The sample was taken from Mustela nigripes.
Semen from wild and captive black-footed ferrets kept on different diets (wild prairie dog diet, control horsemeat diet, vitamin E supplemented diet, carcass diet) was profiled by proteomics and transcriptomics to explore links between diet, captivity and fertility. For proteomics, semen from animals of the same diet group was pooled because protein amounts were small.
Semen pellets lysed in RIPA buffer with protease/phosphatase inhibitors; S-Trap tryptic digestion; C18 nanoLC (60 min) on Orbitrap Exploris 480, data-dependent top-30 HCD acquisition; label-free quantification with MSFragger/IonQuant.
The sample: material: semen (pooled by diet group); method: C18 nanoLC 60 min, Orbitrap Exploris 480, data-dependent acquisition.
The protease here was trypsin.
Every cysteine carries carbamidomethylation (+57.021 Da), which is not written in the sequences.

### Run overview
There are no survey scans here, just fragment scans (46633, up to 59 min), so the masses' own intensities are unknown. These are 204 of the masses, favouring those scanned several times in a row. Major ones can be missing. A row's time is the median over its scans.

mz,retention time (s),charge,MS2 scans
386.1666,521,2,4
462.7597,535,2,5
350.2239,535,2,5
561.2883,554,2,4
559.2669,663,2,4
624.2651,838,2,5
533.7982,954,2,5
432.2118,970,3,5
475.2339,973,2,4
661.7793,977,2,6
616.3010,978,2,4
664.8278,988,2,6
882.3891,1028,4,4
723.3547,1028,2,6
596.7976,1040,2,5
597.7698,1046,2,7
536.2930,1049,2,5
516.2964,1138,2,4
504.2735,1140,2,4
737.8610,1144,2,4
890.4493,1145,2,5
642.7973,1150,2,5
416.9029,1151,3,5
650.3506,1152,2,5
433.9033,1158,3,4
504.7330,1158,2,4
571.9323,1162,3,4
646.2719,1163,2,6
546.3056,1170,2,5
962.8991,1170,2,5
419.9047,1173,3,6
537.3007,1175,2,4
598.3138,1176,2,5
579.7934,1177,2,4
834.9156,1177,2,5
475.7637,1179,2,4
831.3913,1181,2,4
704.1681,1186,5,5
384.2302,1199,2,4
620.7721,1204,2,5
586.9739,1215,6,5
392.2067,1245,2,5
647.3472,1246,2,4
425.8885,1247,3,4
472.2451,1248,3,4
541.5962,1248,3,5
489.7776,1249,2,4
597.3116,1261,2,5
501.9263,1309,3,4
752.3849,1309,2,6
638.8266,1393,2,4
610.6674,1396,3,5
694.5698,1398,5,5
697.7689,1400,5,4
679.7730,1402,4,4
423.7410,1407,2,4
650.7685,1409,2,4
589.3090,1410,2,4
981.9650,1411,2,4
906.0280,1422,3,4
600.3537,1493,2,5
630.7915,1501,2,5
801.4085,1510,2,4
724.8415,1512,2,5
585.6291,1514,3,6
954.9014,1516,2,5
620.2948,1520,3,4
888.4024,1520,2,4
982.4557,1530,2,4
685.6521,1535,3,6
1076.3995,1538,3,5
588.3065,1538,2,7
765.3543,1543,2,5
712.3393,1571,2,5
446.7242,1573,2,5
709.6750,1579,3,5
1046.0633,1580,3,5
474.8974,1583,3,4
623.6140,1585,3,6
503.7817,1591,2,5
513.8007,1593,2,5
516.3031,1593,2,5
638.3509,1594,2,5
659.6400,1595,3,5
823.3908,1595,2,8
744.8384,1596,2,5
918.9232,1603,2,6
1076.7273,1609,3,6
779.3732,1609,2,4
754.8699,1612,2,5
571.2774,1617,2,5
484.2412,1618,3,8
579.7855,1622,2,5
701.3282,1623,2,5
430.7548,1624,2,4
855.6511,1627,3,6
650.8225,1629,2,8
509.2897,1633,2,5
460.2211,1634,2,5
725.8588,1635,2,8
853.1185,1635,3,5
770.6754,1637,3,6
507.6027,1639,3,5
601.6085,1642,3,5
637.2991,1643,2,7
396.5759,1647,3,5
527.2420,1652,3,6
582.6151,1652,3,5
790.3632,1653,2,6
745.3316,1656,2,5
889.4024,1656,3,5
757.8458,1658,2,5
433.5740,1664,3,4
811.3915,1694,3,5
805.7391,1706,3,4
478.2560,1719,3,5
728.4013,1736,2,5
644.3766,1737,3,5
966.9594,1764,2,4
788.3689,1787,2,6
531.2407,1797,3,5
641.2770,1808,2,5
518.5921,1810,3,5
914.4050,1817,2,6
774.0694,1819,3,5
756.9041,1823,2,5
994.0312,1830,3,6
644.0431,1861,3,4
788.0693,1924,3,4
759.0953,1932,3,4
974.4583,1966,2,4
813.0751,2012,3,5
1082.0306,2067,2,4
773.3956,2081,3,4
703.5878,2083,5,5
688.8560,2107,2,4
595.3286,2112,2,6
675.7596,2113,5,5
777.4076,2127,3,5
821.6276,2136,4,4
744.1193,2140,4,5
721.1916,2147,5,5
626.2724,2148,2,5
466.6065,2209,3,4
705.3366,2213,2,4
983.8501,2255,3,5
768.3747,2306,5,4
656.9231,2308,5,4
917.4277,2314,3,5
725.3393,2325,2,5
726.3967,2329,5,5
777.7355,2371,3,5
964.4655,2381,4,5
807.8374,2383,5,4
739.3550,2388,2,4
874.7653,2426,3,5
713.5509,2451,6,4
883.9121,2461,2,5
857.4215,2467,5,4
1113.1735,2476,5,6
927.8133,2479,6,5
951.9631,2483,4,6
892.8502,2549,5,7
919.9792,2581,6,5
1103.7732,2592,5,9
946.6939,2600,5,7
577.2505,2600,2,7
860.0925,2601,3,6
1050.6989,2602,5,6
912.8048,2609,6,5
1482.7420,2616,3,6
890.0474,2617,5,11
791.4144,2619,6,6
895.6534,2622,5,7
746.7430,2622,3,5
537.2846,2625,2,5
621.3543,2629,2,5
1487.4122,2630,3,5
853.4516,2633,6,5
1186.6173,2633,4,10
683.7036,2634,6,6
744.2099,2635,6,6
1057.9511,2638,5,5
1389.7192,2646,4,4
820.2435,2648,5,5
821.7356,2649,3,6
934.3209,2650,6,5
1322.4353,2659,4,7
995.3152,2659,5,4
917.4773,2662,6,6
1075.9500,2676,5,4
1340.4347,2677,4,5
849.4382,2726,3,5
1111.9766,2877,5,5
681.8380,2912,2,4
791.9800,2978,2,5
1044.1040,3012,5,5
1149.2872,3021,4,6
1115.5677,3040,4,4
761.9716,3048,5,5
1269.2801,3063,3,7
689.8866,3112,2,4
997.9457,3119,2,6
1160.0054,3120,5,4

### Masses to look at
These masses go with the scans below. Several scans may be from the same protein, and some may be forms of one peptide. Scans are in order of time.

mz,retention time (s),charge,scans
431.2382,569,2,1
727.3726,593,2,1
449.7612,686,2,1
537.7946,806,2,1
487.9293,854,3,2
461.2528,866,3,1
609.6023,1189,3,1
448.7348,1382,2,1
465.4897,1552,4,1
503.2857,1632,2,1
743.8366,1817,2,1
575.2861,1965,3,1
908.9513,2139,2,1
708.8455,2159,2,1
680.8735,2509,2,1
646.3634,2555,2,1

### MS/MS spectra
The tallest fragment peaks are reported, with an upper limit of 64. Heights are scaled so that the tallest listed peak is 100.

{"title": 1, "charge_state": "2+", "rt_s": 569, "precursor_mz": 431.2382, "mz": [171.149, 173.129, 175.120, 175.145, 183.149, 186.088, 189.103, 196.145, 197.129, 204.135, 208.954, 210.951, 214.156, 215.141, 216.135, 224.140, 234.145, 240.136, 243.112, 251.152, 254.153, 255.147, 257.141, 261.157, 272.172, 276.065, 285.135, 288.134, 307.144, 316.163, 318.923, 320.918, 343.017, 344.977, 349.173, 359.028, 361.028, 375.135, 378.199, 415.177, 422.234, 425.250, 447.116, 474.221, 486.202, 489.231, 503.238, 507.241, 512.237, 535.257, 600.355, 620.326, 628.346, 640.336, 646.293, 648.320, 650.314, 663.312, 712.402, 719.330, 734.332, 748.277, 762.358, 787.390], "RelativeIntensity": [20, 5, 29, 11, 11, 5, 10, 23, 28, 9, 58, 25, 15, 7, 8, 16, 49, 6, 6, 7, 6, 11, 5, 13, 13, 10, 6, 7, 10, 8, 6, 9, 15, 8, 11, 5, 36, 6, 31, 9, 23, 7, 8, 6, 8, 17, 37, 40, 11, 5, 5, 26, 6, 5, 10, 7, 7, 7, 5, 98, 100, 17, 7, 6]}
Fragment annotation:
mz,ion
214.156,a2
216.135,y2-H2O
224.140,b2-H2O
234.145,y2
378.199,y4
422.234,prec-H2O 2+
489.231,y5-H2O
507.241,y5
620.326,y6
Rank 1: QLIEGSSK - near certain, 98%
Protein: 3-hydroxyisobutyryl-CoA hydrolase (HIBCH, M3YLW3, Mustela putorius)

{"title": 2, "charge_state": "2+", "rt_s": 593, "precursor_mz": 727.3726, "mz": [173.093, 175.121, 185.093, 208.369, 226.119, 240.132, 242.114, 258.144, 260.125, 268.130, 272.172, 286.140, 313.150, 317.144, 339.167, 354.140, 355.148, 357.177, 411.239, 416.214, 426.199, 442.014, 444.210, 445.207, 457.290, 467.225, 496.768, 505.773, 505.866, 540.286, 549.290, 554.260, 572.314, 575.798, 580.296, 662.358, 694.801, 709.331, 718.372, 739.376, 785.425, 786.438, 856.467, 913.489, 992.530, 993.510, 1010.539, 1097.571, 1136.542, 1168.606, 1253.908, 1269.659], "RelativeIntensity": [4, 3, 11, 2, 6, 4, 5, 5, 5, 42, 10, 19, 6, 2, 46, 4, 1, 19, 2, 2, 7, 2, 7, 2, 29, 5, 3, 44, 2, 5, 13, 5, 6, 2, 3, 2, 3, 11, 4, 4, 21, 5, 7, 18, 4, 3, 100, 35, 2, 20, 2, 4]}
Fragment annotation:
mz,ion
173.093,internal AT
175.121,y1
185.093,b2
226.119,internal PGA
242.114,internal SPG
258.144,a3
260.125,internal TAS
268.130,b3-H2O
272.172,y2
286.140,b3
313.150,internal ASPG
339.167,b4-H2O
357.177,b4
416.214,a5
426.199,b5-H2O
444.210,b5
457.290,y4
496.768,y11-H2O 2+
505.773,y11 2+
540.286,y12-H2O 2+
549.290,y12 2+
572.314,y5
575.798,y13-H2O 2+
718.372,prec-H2O 2+
785.425,y8
856.467,y9
913.489,y10
992.530,y11-H2O
993.510,y11-NH3
1010.539,y11
1097.571,y12
1168.606,y13
1269.659,y14
Rank 1: (ac)-AATASPGAGGVDGKPR - near certain, 99%
Protein: Solute carrier family 25, member 11 (G9KPA6, Mustela putorius)

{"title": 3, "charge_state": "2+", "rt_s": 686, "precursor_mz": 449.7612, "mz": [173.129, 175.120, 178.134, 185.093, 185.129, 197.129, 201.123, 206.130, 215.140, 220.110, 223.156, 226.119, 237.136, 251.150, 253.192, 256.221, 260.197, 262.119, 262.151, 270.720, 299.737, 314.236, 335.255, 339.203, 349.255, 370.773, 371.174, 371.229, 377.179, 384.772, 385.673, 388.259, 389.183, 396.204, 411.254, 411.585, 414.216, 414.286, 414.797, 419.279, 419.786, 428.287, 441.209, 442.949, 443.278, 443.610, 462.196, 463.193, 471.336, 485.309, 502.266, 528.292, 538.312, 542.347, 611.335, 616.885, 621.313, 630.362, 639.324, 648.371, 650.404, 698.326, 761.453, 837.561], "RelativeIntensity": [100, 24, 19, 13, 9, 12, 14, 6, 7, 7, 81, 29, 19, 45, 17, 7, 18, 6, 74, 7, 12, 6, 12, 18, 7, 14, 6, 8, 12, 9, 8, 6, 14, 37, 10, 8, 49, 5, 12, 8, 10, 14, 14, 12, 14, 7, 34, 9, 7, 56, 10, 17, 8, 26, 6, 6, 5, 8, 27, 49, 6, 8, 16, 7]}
Fragment annotation:
mz,ion
223.156,a2
251.150,b2
260.197,y2
339.203,internal PQL
371.229,y3-NH3
388.259,y3
389.183,internal YPQ
396.204,b3-H2O
414.216,b3
485.309,y4
502.266,internal IYPQ
611.335,a5
621.313,b5-H2O
639.324,b5
648.371,y5
761.453,y6
Rank 1: HIYPQLK - near certain, 99%
Protein: 3-hydroxyisobutyryl-CoA hydrolase (HIBCH, M3YLW3, Mustela putorius)

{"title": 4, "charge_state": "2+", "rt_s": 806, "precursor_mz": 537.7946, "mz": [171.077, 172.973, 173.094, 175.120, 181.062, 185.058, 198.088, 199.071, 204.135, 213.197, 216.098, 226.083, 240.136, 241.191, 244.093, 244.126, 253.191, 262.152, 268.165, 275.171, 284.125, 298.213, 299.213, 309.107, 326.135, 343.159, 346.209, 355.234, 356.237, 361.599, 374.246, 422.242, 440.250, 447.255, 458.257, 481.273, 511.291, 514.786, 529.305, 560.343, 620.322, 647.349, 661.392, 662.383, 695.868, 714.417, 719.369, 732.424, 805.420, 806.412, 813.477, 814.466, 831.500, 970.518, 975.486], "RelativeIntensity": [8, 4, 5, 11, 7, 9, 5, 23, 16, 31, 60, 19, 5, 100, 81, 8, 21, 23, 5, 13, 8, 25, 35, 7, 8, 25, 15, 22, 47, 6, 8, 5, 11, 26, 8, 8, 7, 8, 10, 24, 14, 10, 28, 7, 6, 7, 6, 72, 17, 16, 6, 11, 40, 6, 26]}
Fragment annotation:
mz,ion
173.094,internal AT
204.135,y2
216.098,a2
226.083,b2-H2O
244.093,b2
275.171,y3
326.135,b3-NH3
343.159,b3
346.209,y4
447.255,y5
560.343,y6
661.392,y7
714.417,y8-H2O
732.424,y8
813.477,y9-H2O
814.466,y9-NH3
831.500,y9
Rank 1: NEVATLTAAGK - near certain, 99%
Protein: ATP synthase subunit gamma (LOC123386981, A0A8U0UW98, Mustela putorius)

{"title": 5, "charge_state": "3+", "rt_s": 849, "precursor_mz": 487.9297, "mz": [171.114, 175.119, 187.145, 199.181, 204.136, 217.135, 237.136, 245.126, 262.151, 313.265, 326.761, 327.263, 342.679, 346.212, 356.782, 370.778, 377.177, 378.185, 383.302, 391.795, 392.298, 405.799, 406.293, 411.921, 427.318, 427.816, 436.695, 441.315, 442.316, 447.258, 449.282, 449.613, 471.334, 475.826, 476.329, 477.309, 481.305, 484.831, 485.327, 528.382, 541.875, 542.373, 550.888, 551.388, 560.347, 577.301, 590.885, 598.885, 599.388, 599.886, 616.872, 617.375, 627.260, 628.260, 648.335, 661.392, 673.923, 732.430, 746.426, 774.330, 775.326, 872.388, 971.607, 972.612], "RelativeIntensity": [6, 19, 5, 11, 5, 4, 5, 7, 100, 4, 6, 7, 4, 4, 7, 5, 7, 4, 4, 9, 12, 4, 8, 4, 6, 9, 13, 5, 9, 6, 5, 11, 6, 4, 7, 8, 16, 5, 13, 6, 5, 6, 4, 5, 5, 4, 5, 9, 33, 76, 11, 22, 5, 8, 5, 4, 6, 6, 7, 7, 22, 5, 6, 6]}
Relative to scan 4, this peptide measures about 387.19 Da heavier. Shared peaks include that scan's y2, y4, y5, y6, y7 and y8.
Fragment annotation:
mz,ion
204.136,y2
346.212,y4
447.258,y5
560.347,y6
661.392,y7
732.430,y8
Rank 1: QMKNEVATLTAAGK - very likely, 90%
Protein: ATP synthase subunit gamma (LOC123386981, A0A8U0UW98, Mustela putorius)

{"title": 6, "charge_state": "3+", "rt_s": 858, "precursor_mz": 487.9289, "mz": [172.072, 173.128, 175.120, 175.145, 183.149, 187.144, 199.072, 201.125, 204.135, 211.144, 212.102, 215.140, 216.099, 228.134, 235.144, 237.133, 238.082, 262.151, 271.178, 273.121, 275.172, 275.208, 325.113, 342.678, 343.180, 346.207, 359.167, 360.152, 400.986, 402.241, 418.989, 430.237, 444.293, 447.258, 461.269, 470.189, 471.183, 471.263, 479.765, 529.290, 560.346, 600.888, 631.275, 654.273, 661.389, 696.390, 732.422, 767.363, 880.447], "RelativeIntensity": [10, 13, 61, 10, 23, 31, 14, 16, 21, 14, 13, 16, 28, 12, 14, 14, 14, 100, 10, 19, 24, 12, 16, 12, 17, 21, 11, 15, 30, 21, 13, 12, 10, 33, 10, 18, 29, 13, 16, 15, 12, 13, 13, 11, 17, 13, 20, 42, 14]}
The same precursor as scan 5 and at about the same time. The peaks in common include that scan's y2, y4, y5, y6, y7 and y8.
Fragment annotation:
mz,ion
204.135,y2
275.172,y3
346.207,y4
430.237,y5-NH3
447.258,y5
529.290,y11-NH3 2+
560.346,y6
631.275,b5
661.389,y7
732.422,y8
Rank 1: QMKNEVATLTAAGK - near certain, 99%
Protein: ATP synthase subunit gamma (LOC123386981, A0A8U0UW98, Mustela putorius)

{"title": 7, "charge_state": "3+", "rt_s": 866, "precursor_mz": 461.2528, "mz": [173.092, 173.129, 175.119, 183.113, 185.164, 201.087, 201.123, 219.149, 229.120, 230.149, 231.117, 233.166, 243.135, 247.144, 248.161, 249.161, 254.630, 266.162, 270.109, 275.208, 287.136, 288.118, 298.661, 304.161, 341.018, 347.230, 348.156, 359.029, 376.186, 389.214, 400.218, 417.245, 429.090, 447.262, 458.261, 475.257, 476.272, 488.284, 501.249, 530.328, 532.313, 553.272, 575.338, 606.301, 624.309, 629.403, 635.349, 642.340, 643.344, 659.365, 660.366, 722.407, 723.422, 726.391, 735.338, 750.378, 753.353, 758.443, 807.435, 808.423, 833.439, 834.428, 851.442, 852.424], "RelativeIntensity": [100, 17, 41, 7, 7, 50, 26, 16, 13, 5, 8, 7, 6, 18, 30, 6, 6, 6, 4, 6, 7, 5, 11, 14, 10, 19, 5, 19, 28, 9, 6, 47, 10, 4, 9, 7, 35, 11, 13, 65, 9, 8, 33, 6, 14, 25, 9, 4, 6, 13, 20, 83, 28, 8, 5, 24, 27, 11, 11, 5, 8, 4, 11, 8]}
Fragment annotation:
mz,ion
175.119,y1
266.162,b2
270.109,internal TDA-H2O
287.136,y2-NH3
288.118,internal TDA
304.161,y2
400.218,y3-NH3
417.245,y3
530.328,y4
553.272,b5
606.301,b6-H2O
624.309,b6
629.403,y5
735.338,b7-H2O
753.353,b7
758.443,y6
852.424,b8
Rank 1: KHTDAAEVLLER - near certain, 99%
Protein: 3-hydroxyisobutyryl-CoA hydrolase (HIBCH, M3YLW3, Mustela putorius)

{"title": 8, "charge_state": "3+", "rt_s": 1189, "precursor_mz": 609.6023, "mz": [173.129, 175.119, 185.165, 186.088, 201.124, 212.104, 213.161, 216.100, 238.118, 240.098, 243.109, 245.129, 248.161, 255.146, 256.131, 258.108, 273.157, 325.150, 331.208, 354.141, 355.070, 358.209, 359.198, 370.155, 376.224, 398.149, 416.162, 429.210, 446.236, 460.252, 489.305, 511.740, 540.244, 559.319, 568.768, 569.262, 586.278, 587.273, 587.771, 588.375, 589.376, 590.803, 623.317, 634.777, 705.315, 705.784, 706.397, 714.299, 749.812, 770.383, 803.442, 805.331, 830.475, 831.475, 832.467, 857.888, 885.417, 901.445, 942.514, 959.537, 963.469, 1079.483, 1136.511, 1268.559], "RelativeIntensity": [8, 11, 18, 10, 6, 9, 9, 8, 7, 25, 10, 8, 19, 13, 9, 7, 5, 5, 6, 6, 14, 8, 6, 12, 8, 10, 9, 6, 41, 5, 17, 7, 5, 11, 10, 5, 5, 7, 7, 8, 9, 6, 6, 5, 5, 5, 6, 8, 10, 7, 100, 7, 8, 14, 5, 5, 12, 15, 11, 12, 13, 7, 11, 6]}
Fragment annotation:
mz,ion
173.129,a2
175.119,y1
201.124,b2
331.208,y3
460.252,y4
511.740,y8 2+
540.244,y9 2+
568.768,y10 2+
623.317,y5
705.784,y12-NH3 2+
714.299,y12 2+
749.812,y13 2+
770.383,y6
805.331,b8
885.417,y7
1079.483,y9
1136.511,y10
Rank 1: LSQACMGGHDFYEGVR - near certain, 99%
Protein: 3-hydroxyisobutyryl-CoA hydrolase (HIBCH, M3YLW3, Mustela putorius)

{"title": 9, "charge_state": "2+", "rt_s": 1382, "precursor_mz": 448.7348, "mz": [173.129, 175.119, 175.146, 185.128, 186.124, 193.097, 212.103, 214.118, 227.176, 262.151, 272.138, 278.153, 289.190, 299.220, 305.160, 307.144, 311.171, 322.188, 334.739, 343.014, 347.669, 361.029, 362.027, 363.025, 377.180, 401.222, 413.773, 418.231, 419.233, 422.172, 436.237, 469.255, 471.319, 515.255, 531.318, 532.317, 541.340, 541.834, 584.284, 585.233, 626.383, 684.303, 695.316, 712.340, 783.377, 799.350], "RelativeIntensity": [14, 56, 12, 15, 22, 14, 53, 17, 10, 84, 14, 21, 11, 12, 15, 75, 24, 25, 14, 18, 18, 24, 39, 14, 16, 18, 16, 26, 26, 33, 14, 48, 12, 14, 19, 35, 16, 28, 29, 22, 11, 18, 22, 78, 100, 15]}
Fragment annotation:
mz,ion
175.119,y1
185.128,b2
305.160,y2-NH3
322.188,y2
347.669,y5-H2O 2+
469.255,y3
584.284,y4
695.316,y5-NH3
712.340,y5
783.377,y6
Rank 1: IAQDFFR - near certain, 99%
Protein: 3-hydroxyisobutyryl-CoA hydrolase (HIBCH, M3YLW3, Mustela putorius)

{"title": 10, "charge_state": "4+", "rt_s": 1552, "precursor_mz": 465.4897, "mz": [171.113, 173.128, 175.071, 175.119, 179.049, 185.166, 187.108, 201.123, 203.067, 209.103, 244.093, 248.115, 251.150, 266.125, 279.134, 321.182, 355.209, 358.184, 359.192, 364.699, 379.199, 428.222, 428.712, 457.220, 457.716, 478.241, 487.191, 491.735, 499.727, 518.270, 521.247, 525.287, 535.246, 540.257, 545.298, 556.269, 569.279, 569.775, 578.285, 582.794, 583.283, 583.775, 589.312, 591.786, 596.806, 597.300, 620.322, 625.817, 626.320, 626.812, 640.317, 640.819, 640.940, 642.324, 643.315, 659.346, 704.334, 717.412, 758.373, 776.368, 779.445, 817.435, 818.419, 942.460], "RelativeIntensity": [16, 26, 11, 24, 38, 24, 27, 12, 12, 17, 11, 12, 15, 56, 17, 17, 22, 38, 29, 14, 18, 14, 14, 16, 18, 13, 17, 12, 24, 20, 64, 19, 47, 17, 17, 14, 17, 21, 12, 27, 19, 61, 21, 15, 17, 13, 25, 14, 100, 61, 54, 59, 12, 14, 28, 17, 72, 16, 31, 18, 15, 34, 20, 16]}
Fragment annotation:
mz,ion
201.123,y2-NH3
355.209,y3
518.270,y4
589.312,y5
626.320,b12-H2O 2+
626.812,b12-NH3 2+
643.315,b6
704.334,y6
817.435,y7
942.460,b9
Rank 1: SPSKENIADVLDAYHAK picked at isotope +1 - very likely, 90%
Protein: 3-hydroxyisobutyryl-CoA hydrolase (HIBCH, M3YLW3, Mustela putorius)

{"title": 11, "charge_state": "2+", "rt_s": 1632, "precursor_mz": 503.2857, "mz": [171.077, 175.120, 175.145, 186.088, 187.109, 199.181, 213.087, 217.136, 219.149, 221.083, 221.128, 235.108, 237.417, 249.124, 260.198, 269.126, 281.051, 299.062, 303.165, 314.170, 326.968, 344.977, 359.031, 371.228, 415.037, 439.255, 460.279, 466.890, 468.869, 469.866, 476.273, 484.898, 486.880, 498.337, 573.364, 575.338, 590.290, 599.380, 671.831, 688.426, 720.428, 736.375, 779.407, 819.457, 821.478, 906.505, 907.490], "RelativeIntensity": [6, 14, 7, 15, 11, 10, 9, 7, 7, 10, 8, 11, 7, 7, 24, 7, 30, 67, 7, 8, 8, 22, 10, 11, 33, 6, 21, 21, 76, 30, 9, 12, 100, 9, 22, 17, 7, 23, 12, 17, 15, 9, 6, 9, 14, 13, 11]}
Fragment annotation:
mz,ion
187.109,b2
260.198,y2
371.228,y3-H2O
476.273,y4
575.338,y5
688.426,y6
819.457,y7
906.505,y8
Rank 1: VSMLVSELK - very likely, 90%
Protein: Ubiquitin-like protein ISG15 (ISG15, M3YR61, Mustela putorius)
Probable second peptide in the scan: ANTFIAELK, charge 2, m/z 503.78; its peaks: b2 186.088, y4 460.279, y5 573.364, y6 720.428, y7 821.478

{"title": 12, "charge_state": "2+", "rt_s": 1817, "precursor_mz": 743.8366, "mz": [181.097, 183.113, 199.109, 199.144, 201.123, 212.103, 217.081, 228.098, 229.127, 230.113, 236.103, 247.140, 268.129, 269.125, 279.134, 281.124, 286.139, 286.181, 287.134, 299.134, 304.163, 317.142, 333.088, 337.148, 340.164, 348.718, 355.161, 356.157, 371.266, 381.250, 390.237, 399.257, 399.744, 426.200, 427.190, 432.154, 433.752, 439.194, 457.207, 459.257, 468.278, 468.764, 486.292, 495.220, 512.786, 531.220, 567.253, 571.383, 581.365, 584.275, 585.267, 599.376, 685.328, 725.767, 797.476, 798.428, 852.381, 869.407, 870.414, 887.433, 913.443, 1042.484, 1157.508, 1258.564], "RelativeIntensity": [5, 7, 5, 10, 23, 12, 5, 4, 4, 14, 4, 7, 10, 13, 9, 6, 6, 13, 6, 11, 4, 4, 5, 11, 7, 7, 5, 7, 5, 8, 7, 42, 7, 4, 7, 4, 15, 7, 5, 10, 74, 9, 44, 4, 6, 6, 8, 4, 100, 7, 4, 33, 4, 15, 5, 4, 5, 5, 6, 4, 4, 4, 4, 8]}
Fragment annotation:
mz,ion
201.123,a2
427.190,b4-H2O
685.328,y5
798.428,y6
913.443,y7
1042.484,y8
1157.508,y9
1258.564,y10
Rank 1: EVTDEDLNNYFK - very likely, 90%
Protein: 3-hydroxyisobutyryl-CoA hydrolase (HIBCH, M3YLW3, Mustela putorius)

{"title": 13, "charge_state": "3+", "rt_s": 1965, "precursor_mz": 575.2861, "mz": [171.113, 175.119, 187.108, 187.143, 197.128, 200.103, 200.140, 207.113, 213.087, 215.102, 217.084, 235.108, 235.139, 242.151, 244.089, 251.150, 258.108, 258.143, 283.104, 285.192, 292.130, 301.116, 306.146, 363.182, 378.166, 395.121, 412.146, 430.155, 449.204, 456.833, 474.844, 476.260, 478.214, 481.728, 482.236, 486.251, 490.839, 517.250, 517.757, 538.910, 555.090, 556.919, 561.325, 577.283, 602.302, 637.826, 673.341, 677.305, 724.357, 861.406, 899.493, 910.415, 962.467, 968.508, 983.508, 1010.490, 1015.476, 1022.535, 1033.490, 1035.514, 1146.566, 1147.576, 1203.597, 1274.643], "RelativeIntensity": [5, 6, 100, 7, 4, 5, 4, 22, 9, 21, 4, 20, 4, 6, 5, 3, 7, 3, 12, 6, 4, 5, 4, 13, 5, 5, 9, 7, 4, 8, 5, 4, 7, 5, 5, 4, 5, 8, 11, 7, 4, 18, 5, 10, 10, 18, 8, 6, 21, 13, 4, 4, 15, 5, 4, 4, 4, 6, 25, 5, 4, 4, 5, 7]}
Fragment annotation:
mz,ion
171.113,internal GI
187.108,a2
200.103,internal AAG
207.113,internal YA-CO
215.102,b2
235.108,internal YA
242.151,internal AGI
258.143,y2-H2O
306.146,internal YAA
363.182,y3
378.166,b3
449.204,b4
478.214,y4
481.728,y8 2+
517.250,y9 2+
517.757,y9 2+ isotope
577.283,y5
602.302,y11 2+
637.826,y12 2+
673.341,y13 2+
724.357,y6
861.406,y7
962.467,y8
1015.476,y9-H2O
1033.490,y9
1146.566,b11
1147.576,b11 isotope
1203.597,y11
1274.643,y12
Rank 1: DVYAAGIATHFVDSEK picked at isotope +1 - near certain, 99%
Protein: 3-hydroxyisobutyryl-CoA hydrolase (HIBCH, M3YLW3, Mustela putorius)

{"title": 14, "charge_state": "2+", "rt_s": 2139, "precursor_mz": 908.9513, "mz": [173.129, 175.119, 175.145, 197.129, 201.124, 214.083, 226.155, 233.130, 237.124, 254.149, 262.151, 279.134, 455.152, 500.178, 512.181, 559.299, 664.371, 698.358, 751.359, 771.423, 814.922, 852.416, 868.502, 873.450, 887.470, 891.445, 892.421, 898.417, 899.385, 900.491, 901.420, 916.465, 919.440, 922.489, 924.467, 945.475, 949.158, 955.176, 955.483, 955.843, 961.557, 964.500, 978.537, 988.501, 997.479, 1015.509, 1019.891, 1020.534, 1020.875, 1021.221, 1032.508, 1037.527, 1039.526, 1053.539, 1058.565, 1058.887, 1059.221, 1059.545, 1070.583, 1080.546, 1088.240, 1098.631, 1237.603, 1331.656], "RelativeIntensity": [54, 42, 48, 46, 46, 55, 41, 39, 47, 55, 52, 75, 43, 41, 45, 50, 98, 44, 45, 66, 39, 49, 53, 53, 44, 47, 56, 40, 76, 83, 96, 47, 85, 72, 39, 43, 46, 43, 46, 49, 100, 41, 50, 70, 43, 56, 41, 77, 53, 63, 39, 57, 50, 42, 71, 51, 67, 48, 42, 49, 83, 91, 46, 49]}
Fragment annotation: no assignments
Rank 1: not identified

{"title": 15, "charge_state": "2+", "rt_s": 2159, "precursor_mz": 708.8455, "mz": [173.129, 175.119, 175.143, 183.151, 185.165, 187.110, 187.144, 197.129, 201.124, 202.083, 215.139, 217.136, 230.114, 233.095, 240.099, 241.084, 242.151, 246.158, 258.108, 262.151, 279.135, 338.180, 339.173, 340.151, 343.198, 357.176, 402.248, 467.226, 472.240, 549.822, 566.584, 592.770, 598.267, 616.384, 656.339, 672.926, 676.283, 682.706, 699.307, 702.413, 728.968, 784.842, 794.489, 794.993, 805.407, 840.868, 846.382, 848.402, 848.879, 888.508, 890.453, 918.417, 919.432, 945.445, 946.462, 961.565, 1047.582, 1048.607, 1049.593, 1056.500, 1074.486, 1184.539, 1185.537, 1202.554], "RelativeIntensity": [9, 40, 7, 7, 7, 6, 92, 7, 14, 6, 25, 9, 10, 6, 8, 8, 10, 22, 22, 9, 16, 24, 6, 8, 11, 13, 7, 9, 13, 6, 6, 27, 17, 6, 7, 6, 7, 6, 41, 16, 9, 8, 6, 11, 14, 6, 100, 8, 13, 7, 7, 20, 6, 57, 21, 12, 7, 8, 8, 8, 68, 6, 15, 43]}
Fragment annotation:
mz,ion
175.119,y1
187.144,a2
197.129,b2-H2O
215.139,b2
230.114,internal QE-CO
233.095,internal TM
240.099,internal QE-H2O
242.151,internal LQ
258.108,internal QE
338.180,y2
343.198,b3
357.176,internal QEV
467.226,y3
472.240,b4
592.770,y9-H2O 2+
598.267,y4
699.307,y5
846.382,y6
945.445,y7
1074.486,y8
1184.539,y9-H2O
1185.537,y9-NH3
1202.554,y9
Rank 1: TLQEVFTMEYR - near certain, 99%
Protein: 3-hydroxyisobutyryl-CoA hydrolase (HIBCH, M3YLW3, Mustela putorius)

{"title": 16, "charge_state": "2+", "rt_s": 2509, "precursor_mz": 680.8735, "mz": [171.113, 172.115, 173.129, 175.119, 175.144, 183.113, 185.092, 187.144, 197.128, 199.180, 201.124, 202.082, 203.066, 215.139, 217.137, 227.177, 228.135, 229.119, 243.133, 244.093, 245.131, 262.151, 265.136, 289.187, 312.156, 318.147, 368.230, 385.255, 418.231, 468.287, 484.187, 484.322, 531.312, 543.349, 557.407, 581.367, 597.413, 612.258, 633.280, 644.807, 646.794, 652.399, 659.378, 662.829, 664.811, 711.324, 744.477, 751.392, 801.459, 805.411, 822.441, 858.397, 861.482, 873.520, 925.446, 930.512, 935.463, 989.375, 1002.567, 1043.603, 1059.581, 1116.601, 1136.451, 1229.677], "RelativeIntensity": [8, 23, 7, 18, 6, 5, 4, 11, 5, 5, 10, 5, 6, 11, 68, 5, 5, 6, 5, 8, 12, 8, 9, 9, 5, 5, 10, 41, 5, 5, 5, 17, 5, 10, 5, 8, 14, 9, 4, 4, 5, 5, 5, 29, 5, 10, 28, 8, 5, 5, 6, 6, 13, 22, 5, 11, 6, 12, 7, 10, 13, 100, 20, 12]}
Fragment annotation:
mz,ion
171.113,internal LG
175.119,y1
197.128,internal VP
217.137,a2
228.135,internal LGG
244.093,internal GGE
245.131,b2
368.230,y3-NH3
385.255,y3
484.322,y4
597.413,y5
744.477,y6
873.520,y7
1002.567,y8
1059.581,y9
1116.601,y10
1229.677,y11
Rank 1: MLGGEEFLVPLR - very likely, 90%
Protein: Ubiquitin-like protein ISG15 (ISG15, M3YR61, Mustela putorius)

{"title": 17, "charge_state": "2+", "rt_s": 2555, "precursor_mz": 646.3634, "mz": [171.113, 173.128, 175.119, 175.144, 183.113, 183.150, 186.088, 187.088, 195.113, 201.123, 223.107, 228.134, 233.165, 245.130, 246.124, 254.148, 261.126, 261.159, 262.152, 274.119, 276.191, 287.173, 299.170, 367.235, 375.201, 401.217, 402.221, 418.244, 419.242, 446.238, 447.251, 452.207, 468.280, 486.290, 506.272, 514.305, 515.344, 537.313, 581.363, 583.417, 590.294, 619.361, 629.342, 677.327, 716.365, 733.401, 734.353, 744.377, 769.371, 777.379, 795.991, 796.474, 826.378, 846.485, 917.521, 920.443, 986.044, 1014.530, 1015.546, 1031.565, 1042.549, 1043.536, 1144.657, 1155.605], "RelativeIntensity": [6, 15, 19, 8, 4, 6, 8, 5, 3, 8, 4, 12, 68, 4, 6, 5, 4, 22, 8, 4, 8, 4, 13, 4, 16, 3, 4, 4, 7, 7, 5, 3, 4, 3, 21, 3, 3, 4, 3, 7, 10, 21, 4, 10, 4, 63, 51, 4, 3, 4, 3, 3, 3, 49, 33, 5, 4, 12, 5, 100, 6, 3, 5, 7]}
Fragment annotation:
mz,ion
173.128,internal LS-CO
175.119,y1
183.113,internal LS-H2O
186.088,internal NA
201.123,internal LS
228.134,internal LN
233.165,a2
245.130,internal MI
261.159,b2
299.170,internal LNA
375.201,b3
402.221,y3-NH3
418.244,a4
419.242,y3
446.238,b4
506.272,y4
619.361,y5
733.401,y6
846.485,y7
917.521,y8
1014.530,y9-NH3
1031.565,y9
1144.657,y10
Rank 1: FLNALNLSMIR - near certain, 99%
Protein: 3-hydroxyisobutyryl-CoA hydrolase (HIBCH, M3YLW3, Mustela putorius)

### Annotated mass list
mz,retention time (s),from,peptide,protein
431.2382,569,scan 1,QLIEGSSK,HIBCH
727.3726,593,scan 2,(ac)-AATASPGAGGVDGKPR,"Solute carrier family 25, member 11 (G9KPA6)"
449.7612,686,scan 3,HIYPQLK,HIBCH
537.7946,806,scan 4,NEVATLTAAGK,ATP synthase subunit gamma (A0A8U0UW98)
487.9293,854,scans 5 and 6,QMKNEVATLTAAGK,ATP synthase subunit gamma (A0A8U0UW98)
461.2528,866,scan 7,KHTDAAEVLLER,HIBCH
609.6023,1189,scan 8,LSQACMGGHDFYEGVR,HIBCH
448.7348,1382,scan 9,IAQDFFR,HIBCH
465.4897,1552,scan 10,SPSKENIADVLDAYHAK picked at isotope +1,HIBCH
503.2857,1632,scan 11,VSMLVSELK,ISG15
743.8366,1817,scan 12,EVTDEDLNNYFK,HIBCH
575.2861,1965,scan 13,DVYAAGIATHFVDSEK picked at isotope +1,HIBCH
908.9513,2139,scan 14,not assigned,-
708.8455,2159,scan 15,TLQEVFTMEYR,HIBCH
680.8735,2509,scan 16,MLGGEEFLVPLR,ISG15
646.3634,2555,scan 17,FLNALNLSMIR,HIBCH

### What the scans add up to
- Scans 1, 3, 7, 8, 9, 10, 12, 13, 15 and 17: 10 peptides of 3-hydroxyisobutyryl-CoA hydrolase (HIBCH, M3YLW3, Mustela putorius). These scans cover residues 29-40, 54-71, 111-117, 204-219, 232-248, 311-345 and 364-375 of its 384 residues.
- Scans 4, 5 and 6: 2 peptides of ATP synthase subunit gamma (LOC123386981, A0A8U0UW98, Mustela putorius). These scans cover residues 113-126 of its 298 residues.
- Scans 11 and 16: 2 peptides of Ubiquitin-like protein ISG15 (ISG15, M3YR61, Mustela putorius). These scans cover residues 9-29 of its 184 residues.